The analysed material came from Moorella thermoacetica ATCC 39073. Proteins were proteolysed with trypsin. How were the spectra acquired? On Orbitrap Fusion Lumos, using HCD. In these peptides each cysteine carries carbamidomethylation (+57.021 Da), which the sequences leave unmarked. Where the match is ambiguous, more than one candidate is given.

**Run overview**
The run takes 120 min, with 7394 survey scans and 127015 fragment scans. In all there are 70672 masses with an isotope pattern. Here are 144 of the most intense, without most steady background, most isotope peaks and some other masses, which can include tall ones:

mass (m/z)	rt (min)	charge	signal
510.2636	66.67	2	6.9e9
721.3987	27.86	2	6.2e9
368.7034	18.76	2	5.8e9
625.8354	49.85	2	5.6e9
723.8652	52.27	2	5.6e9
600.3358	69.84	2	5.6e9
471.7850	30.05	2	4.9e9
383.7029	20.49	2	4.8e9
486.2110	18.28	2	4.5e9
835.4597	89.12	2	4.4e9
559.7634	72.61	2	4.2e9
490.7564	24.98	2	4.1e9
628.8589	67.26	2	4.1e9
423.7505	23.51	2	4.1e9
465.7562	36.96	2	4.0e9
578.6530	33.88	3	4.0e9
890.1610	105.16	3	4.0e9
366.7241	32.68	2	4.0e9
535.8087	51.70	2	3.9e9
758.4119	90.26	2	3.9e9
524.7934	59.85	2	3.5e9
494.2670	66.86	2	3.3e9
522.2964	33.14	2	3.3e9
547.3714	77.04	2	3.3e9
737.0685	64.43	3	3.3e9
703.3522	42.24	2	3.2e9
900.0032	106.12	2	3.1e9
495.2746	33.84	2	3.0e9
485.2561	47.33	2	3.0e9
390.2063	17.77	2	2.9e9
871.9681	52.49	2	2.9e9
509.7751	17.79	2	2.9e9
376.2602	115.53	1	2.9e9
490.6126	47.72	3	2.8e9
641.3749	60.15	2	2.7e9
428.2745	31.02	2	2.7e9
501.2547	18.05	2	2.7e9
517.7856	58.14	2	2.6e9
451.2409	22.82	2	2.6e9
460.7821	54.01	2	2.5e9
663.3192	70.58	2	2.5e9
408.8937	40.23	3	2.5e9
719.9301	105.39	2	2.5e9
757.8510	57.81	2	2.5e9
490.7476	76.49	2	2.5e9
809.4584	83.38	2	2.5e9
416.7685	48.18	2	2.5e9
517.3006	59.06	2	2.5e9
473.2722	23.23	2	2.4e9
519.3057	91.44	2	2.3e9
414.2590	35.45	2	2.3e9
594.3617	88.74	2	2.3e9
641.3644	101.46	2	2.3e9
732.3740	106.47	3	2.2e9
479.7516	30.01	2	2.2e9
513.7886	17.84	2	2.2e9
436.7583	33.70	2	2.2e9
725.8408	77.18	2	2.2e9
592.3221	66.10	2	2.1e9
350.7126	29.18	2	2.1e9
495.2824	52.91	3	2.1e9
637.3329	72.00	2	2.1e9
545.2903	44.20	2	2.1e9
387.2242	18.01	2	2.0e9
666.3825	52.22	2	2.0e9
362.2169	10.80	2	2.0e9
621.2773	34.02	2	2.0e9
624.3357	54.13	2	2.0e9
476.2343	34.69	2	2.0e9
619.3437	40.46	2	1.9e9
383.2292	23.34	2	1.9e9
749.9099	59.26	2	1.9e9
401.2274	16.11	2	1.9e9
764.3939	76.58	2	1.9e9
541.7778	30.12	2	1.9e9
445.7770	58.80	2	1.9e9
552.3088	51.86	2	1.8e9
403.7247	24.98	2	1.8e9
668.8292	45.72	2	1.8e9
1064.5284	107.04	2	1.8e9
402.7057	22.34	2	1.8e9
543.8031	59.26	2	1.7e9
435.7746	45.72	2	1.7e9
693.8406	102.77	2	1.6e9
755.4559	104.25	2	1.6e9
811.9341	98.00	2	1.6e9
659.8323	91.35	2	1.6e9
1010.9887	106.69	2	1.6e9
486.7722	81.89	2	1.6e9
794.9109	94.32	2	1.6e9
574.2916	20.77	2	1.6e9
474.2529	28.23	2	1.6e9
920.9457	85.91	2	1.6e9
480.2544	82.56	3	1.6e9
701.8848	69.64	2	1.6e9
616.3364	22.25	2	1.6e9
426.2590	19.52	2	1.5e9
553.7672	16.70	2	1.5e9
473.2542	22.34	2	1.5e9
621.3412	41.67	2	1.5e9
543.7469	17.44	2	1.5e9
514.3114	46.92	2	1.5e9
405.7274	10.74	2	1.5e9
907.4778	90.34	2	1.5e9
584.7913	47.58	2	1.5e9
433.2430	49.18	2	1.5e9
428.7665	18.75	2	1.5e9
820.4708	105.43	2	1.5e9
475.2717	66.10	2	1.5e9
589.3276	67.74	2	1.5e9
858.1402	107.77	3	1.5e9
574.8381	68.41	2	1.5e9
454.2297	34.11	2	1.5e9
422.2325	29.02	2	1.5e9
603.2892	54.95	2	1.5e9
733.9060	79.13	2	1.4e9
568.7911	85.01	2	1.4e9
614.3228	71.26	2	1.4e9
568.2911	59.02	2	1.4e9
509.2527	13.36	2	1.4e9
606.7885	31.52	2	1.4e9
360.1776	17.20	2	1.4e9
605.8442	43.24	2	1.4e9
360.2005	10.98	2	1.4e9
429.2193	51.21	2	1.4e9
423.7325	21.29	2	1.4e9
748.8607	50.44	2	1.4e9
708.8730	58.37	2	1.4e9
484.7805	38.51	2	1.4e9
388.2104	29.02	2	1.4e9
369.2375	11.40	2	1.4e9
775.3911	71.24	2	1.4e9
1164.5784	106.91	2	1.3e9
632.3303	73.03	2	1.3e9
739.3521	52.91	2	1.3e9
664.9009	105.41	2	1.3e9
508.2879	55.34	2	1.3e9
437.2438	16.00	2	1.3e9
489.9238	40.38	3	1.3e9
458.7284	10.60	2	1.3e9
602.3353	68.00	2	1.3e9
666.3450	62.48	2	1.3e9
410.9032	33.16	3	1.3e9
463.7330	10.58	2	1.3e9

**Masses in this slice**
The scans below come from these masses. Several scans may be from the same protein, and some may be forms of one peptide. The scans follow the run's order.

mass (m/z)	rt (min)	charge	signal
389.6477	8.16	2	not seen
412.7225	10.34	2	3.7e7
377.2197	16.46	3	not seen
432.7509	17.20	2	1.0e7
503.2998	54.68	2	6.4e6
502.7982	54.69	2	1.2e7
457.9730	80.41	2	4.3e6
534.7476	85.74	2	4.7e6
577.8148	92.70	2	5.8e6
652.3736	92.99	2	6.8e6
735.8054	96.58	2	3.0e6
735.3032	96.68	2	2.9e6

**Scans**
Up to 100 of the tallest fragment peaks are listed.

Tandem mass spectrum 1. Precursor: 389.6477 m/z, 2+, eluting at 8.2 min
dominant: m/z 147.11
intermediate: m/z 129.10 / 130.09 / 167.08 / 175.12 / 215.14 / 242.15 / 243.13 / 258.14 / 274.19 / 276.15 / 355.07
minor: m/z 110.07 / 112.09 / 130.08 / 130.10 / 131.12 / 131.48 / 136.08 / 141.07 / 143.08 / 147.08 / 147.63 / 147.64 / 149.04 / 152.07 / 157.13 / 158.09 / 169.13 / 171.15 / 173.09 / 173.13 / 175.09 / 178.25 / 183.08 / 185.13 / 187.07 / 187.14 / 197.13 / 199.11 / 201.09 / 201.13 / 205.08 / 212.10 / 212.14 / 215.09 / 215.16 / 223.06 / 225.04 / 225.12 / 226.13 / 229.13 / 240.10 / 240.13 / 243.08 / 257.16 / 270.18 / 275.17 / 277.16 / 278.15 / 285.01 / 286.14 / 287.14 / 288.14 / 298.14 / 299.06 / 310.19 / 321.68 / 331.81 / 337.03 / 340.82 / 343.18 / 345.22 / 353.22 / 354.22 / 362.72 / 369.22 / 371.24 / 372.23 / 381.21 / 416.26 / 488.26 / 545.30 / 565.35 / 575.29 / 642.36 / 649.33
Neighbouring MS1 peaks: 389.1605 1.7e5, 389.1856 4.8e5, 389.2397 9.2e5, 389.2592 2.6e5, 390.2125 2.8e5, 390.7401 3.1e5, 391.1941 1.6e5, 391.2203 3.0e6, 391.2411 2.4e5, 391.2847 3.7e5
First choice: no confident match

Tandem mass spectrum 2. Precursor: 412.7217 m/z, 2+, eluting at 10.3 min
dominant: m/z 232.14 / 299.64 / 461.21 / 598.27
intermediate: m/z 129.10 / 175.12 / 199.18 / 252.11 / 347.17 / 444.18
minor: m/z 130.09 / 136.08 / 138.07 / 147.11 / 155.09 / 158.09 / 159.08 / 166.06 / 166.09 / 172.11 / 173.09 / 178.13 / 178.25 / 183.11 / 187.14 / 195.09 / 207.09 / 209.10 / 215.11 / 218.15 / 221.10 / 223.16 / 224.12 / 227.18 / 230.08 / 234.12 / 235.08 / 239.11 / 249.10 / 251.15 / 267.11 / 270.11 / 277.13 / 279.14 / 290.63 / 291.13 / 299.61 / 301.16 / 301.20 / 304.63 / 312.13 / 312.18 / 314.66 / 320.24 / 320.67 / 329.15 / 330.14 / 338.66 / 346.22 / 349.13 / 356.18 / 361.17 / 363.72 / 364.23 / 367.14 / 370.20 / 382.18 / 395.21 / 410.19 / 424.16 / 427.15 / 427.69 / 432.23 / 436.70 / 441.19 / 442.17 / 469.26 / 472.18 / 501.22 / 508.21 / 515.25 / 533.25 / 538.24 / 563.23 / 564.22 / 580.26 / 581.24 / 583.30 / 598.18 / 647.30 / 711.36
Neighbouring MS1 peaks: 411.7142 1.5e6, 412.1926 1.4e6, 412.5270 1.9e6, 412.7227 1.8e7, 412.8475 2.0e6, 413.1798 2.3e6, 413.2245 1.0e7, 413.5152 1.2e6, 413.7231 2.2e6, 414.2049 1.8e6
First choice: IHINGDR - 0.30
Fragment ions: y1-NH3 at 158.09 | y1 at 175.12 | a2 at 223.16 | b2 at 251.15 | y3-NH3 at 330.14 | b3-H2O at 346.22 | y3 at 347.17 | y6++ at 356.18 | b3 at 364.23 | y4-NH3 at 444.18 | y4 at 461.21 | y6 at 711.36

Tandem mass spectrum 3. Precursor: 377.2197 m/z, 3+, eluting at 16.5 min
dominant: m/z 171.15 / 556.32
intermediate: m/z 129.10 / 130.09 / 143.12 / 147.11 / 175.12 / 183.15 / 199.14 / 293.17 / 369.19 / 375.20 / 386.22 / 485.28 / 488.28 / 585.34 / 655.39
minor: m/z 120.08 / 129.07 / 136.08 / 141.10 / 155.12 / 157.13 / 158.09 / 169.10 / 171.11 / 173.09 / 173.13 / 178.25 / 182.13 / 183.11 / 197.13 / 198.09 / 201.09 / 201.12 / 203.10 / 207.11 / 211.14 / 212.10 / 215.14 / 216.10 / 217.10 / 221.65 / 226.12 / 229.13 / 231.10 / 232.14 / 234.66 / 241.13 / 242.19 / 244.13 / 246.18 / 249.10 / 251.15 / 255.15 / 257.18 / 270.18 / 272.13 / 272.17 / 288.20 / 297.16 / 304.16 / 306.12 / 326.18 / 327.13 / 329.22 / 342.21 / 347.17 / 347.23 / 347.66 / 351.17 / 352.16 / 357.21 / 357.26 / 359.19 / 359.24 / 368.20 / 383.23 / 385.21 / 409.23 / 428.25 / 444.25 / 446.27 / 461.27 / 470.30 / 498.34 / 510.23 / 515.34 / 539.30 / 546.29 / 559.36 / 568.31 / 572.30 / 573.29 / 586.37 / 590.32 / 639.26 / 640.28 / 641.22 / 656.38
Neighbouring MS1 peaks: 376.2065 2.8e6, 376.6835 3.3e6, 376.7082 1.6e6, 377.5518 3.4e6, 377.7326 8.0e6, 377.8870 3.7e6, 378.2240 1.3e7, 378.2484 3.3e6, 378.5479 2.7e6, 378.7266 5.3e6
First choice: not identified
A peptide near this m/z would explain some peaks: VVAVPNR, 2+, precursor 377.73. Ions: y1 at 175.12 | b2 at 199.14 | b3 at 270.18 | y3 at 386.22 | y4 at 485.28 | y5 at 556.32 | y6 at 655.39

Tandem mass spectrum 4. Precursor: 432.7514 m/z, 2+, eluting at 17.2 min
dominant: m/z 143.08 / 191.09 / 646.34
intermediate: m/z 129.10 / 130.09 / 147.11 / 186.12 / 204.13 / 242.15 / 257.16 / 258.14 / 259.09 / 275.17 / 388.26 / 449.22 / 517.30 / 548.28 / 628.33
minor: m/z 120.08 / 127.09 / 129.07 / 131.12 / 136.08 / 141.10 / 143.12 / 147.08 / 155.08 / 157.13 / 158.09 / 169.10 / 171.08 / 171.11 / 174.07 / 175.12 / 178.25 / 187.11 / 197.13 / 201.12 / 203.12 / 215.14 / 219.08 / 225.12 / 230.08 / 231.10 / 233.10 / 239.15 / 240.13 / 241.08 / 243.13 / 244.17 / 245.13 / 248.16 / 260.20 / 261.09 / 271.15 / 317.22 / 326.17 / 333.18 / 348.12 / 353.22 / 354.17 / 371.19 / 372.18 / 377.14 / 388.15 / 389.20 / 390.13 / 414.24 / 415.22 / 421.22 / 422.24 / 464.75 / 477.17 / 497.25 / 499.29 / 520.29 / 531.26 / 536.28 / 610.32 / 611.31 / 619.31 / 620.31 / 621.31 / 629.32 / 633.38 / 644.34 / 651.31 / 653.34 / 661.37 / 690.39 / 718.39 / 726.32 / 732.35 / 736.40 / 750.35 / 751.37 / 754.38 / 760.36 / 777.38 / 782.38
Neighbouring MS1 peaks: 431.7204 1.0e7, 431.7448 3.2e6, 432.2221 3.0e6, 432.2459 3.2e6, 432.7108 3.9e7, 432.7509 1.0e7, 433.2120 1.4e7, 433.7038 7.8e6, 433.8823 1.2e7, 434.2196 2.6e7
First choice: RYEVLGK - 0.98
Fragment ions: y1-H2O at 129.10 | y1-NH3 at 130.09 | Imm-Y at 136.08 | y1 at 147.11 | y2-H2O at 186.12 | y2-NH3 at 187.11 | y2 at 204.13 | y3 at 317.22 | a3 at 421.22 | b3 at 449.22 | a4 at 520.29 | b4-NH3 at 531.26 | b4 at 548.28 | b5-NH3 at 644.34 | b5 at 661.37 | a6 at 690.39 | b6 at 718.39
Apparently also in the isolation window: SMEELQK, 2+, precursor 432.71. Ions: b2 at 219.08 | y2 at 275.17 | b3 at 348.12 | y3 at 388.26 | b4 at 477.17 | y4 at 517.30 | y5 at 646.34 | y6 at 777.38

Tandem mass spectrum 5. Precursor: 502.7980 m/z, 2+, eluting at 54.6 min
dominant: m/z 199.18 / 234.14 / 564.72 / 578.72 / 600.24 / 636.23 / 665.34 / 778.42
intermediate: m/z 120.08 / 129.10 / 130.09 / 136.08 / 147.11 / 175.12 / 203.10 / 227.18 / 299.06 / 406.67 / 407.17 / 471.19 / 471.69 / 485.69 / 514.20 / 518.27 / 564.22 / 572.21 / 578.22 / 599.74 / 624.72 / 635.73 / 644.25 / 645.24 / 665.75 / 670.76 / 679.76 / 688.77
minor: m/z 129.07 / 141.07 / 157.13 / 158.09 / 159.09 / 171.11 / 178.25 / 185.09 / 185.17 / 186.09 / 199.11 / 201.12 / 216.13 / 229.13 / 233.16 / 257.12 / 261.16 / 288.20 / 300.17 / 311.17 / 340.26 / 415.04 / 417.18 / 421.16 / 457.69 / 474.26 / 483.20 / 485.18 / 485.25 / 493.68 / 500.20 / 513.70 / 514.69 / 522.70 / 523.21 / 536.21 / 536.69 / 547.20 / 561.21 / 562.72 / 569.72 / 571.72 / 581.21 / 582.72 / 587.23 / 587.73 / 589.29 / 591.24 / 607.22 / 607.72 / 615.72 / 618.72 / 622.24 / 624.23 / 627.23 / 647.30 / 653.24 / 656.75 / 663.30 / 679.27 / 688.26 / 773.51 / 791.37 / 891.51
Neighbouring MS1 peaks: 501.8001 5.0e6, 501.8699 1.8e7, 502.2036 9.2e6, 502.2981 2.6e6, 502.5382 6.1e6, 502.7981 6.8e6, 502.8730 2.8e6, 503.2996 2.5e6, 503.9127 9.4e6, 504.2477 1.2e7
First choice: IILFGSQAR - 0.99
Fragment ions: Imm-F at 120.08 | y1-NH3 at 158.09 | y1 at 175.12 | a2 at 199.18 | b2 at 227.18 | y2-NH3 at 229.13 | b3 at 340.26 | y5 at 518.27 | y6 at 665.34 | y7 at 778.42 | y8 at 891.51

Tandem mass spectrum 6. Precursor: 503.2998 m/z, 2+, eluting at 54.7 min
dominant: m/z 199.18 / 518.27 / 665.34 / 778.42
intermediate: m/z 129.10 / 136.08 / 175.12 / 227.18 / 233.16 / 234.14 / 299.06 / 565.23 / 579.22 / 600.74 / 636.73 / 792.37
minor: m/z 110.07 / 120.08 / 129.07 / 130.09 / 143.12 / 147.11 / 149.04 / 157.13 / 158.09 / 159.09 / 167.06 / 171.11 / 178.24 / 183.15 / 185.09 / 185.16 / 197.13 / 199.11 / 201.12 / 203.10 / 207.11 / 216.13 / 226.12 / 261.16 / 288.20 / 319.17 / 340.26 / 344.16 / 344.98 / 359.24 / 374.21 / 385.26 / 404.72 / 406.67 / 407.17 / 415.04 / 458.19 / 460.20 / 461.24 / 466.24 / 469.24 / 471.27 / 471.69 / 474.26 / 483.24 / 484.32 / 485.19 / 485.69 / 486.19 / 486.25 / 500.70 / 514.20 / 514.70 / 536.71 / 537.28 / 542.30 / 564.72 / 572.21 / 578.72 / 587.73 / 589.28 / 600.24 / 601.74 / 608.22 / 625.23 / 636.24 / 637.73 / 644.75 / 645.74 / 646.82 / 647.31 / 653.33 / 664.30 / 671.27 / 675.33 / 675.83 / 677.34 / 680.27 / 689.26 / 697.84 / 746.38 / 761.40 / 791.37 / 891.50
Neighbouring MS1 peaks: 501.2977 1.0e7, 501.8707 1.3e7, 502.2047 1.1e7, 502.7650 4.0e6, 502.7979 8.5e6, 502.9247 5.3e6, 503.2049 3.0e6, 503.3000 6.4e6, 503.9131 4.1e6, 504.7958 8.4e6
First choice: IILFGSQAR selected as M+1 - 0.99
Fragment ions: Imm-F at 120.08 | y1-NH3 at 158.09 | y1 at 175.12 | a2 at 199.18 | b2 at 227.18 | internal LF-CO at 233.16 | internal LF at 261.16 | b3 at 340.26 | internal GSQA at 344.16 | y3 at 374.21 | y5 at 518.27 | y6 at 665.34 | y7-NH3 at 761.40 | y7 at 778.42 | y8 at 891.50

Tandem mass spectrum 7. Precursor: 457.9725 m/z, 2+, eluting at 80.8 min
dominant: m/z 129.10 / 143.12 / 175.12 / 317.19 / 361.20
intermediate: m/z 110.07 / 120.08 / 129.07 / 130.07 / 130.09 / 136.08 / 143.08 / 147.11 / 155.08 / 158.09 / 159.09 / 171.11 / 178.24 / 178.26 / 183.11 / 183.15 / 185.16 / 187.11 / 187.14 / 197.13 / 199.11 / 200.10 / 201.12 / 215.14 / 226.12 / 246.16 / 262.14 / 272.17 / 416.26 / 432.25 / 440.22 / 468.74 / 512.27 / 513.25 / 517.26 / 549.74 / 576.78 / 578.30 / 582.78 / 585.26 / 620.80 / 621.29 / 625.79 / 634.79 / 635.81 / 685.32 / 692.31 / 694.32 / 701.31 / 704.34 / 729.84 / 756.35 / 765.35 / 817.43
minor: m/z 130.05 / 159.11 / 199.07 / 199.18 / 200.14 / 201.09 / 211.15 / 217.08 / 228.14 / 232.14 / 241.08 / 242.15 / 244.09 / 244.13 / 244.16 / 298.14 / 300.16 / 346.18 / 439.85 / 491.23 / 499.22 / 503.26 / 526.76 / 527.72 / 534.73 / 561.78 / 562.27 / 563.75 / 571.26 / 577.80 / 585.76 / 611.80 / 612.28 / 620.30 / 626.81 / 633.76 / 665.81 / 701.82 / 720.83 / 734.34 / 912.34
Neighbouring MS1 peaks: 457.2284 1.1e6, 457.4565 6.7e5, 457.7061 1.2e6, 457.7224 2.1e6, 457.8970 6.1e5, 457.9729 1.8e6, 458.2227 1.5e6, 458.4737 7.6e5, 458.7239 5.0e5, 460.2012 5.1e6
First choice: unassigned

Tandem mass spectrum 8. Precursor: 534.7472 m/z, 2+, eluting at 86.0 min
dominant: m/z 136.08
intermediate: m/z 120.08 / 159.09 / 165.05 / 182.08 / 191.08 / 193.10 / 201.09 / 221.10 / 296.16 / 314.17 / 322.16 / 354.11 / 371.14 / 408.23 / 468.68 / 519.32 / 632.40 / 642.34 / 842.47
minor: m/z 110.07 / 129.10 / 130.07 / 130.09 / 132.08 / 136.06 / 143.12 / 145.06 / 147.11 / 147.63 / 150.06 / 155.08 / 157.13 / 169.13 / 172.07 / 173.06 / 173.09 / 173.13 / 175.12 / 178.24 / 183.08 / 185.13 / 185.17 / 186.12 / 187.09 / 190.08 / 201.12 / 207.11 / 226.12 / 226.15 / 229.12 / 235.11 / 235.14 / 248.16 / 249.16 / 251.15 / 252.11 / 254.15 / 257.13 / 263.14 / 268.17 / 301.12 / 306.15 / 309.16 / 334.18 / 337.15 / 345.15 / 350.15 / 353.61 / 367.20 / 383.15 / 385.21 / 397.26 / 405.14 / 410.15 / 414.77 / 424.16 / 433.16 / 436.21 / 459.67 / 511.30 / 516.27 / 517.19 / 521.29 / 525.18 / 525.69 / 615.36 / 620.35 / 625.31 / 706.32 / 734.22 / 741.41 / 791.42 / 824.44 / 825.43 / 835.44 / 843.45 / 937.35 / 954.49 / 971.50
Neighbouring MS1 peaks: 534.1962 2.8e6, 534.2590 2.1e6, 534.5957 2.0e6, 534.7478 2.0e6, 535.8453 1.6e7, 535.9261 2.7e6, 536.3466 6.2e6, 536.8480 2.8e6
First choice: none found
A peptide near this m/z would explain some peaks: HGGIVGVFGYGGGVIGR, 3+, precursor 534.62. Ions: y1 at 175.12 | b3 at 252.11 | y7 at 615.36 | b7 at 620.35 | b9 at 824.44 | y9 at 835.44

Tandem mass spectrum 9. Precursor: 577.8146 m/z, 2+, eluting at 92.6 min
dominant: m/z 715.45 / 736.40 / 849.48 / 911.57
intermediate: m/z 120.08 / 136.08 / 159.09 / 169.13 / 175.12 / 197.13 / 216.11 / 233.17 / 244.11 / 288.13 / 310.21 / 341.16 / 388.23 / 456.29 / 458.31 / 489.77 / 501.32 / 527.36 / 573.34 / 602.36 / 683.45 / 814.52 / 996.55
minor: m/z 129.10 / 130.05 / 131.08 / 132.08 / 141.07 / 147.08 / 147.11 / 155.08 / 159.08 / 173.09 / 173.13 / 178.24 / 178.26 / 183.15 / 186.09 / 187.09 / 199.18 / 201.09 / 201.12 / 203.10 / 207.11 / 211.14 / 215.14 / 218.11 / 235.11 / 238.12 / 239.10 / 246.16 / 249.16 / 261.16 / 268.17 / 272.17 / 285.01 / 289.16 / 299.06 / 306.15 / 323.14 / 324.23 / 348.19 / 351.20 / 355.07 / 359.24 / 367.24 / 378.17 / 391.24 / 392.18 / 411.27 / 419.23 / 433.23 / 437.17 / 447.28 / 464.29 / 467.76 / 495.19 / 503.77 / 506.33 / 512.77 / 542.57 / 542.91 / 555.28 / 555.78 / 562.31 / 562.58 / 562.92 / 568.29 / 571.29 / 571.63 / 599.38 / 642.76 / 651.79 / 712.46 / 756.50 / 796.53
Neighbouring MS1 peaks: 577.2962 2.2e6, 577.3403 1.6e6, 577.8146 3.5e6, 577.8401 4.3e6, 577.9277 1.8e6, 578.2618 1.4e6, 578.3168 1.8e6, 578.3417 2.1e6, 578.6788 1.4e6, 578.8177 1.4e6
First choice: ASFLYDVLAR - 0.99
Fragment ions: Imm-F at 120.08 | a2 at 131.08 | Imm-Y at 136.08 | b2-H2O at 141.07 | b2 at 159.08 | y1 at 175.12 | y2 at 246.16 | b3-H2O at 288.13 | b3 at 306.15 | internal SFL at 348.19 | y3 at 359.24 | internal YDV at 378.17 | a4 at 391.24 | internal LYD at 392.18 | b4 at 419.23 | y4 at 458.31 | y5 at 573.34 | y6 at 736.40 | y7 at 849.48 | y8 at 996.55
Apparently also in the isolation window: GWPVLTIVGGR, 2+, precursor 577.84. Ions: b2 at 244.11 | y3 at 289.16 | b3 at 341.16 | y4 at 388.23 | y5 at 501.32 | y6 at 602.36 | y7 at 715.45 | y8 at 814.52 | y9 at 911.57

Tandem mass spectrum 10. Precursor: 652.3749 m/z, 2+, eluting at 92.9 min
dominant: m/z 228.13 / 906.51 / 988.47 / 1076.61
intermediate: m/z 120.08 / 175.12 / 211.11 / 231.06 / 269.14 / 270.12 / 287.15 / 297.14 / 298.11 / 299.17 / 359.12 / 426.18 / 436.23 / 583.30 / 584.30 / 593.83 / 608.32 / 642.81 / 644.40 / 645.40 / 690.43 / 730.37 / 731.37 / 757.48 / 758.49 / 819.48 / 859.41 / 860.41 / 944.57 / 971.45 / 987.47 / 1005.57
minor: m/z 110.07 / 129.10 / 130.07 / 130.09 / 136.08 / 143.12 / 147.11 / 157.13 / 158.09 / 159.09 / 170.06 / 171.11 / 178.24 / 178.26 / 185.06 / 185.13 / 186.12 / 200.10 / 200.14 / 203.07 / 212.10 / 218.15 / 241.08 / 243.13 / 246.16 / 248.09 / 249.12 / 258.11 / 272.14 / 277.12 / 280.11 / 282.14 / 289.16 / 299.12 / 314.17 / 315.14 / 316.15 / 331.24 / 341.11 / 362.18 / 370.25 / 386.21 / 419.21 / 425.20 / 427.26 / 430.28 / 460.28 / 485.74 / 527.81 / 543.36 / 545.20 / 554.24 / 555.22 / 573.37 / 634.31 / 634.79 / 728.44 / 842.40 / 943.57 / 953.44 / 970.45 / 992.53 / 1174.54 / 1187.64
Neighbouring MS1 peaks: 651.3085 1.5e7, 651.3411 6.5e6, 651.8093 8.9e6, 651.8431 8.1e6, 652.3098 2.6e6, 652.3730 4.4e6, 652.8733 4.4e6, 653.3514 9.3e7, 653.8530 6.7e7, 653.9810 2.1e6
First choice: VQAVSEFLALAR - 0.99
Fragment ions: Imm-F at 120.08 | y1-NH3 at 158.09 | y1 at 175.12 | a2 at 200.14 | b2-NH3 at 211.11 | b2 at 228.13 | y2 at 246.16 | b3-NH3 at 282.14 | b3 at 299.17 | internal VSE at 316.15 | y4 at 430.28 | y5 at 543.36 | y11-H2O++ at 593.83 | y6 at 690.43 | y7 at 819.48 | y8 at 906.51 | y9 at 1005.57 | y10 at 1076.61 | y11-NH3 at 1187.64
Apparently also in the isolation window: DDQWIAIELAK, 2+, precursor 651.34. Ions: y1 at 147.11 | y2 at 218.15 | b2 at 231.06 | y3 at 331.24 | b3 at 359.12 | y4 at 460.28 | b4 at 545.20 | y5 at 573.37 | y6 at 644.40 | y7 at 757.48 | b7 at 842.40 | y8 at 943.57 | b8 at 971.45

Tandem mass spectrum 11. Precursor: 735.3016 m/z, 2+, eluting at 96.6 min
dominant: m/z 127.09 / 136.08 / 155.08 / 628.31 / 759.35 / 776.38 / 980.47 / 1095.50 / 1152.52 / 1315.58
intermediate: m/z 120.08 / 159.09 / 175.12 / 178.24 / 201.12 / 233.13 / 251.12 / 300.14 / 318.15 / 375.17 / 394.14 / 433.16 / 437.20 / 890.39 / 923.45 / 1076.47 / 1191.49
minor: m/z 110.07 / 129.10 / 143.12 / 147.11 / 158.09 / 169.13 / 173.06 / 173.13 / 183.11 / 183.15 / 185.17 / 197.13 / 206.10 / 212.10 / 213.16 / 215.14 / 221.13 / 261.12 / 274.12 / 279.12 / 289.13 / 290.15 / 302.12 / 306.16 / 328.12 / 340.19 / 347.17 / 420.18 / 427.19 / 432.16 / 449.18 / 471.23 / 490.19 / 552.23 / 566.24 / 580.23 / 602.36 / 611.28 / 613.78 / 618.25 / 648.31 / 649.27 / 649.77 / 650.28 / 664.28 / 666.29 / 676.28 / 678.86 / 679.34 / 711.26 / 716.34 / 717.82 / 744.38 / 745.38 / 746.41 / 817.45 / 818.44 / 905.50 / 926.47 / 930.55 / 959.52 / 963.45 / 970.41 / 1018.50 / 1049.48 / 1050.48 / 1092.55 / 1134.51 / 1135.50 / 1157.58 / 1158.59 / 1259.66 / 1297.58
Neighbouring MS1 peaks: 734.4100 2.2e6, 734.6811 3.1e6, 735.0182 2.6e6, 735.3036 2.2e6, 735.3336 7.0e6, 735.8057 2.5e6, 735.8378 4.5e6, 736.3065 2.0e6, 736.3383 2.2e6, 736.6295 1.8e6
First choice: MFDWMMPSGPDR - 0.99
Fragment ions: Imm-F at 120.08 | y1-NH3 at 158.09 | Imm-W at 159.09 | y1 at 175.12 | a2 at 251.12 | b2 at 279.12 | b3 at 394.14 | internal FDW at 449.18 | a4 at 552.23 | b4 at 580.23 | y6-NH3 at 611.28 | y6 at 628.31 | b5 at 711.26 | y7 at 759.35 | y8 at 890.39 | y9 at 1076.47 | y10 at 1191.49

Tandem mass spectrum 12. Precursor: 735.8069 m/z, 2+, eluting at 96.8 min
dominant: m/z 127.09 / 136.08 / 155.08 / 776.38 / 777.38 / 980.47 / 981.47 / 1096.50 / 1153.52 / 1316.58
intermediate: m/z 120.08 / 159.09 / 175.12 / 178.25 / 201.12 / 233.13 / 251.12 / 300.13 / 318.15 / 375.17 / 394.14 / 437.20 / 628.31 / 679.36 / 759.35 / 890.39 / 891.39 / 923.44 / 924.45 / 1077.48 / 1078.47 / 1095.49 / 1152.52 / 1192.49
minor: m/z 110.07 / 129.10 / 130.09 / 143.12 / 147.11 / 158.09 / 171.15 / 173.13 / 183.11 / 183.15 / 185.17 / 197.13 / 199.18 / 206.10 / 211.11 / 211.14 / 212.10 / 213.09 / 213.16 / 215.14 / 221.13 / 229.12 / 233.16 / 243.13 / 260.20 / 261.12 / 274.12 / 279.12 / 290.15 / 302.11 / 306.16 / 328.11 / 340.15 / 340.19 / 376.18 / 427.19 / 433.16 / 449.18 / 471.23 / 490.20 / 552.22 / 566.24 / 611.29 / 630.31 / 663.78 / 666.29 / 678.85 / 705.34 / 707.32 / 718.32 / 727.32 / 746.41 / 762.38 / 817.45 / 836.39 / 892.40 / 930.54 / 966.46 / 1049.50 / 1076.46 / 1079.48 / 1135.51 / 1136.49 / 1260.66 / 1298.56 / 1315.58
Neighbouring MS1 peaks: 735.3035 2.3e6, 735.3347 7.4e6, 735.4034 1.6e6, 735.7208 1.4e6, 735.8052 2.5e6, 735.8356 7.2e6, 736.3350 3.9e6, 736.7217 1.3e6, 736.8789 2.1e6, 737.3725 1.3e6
First choice: MFDWMMPSGPDR selected as M+1 - 0.90
Fragment ions: Imm-F at 120.08 | y1-NH3 at 158.09 | Imm-W at 159.09 | y1 at 175.12 | a2 at 251.12 | b2 at 279.12 | y2 at 290.15 | b3 at 394.14 | y6 at 628.31 | y7 at 759.35 | y8 at 890.39 | y8 isotope at 891.39 | y9 at 1076.46

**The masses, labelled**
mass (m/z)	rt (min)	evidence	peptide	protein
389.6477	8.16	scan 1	unknown	-
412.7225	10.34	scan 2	IHINGDR (only a guess)	-
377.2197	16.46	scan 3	unknown	-
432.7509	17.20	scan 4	RYEVLGK	DNA polymerase, beta-like region (Q2RIM9)
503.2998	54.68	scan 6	IILFGSQAR selected as M+1	DNA polymerase, beta-like region (Q2RIM9)
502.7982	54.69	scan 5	IILFGSQAR	DNA polymerase, beta-like region (Q2RIM9)
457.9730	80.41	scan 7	unknown	-
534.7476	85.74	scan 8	unknown	-
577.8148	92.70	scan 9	ASFLYDVLAR	DNA polymerase, beta-like region (Q2RIM9)
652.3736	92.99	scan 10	VQAVSEFLALAR	Pyridine nucleotide-disulfide oxidoreductase family protein (Q2RLC1)
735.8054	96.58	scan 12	MFDWMMPSGPDR selected as M+1	Pyridine nucleotide-disulfide oxidoreductase family protein (Q2RLC1)
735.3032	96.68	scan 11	MFDWMMPSGPDR	Pyridine nucleotide-disulfide oxidoreductase family protein (Q2RLC1)

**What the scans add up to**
- Scans 4, 5, 6 and 9: 3 peptides of DNA polymerase, beta-like region (Moth_1397, Q2RIM9). These scans cover residues 29-37, 63-69 and 96-105 of its 113 residues.
- Scans 10, 11 and 12: 2 peptides of Pyridine nucleotide-disulfide oxidoreductase family protein (Moth_0437, Q2RLC1). These scans cover residues 63-74 and 99-110 of its 158 residues.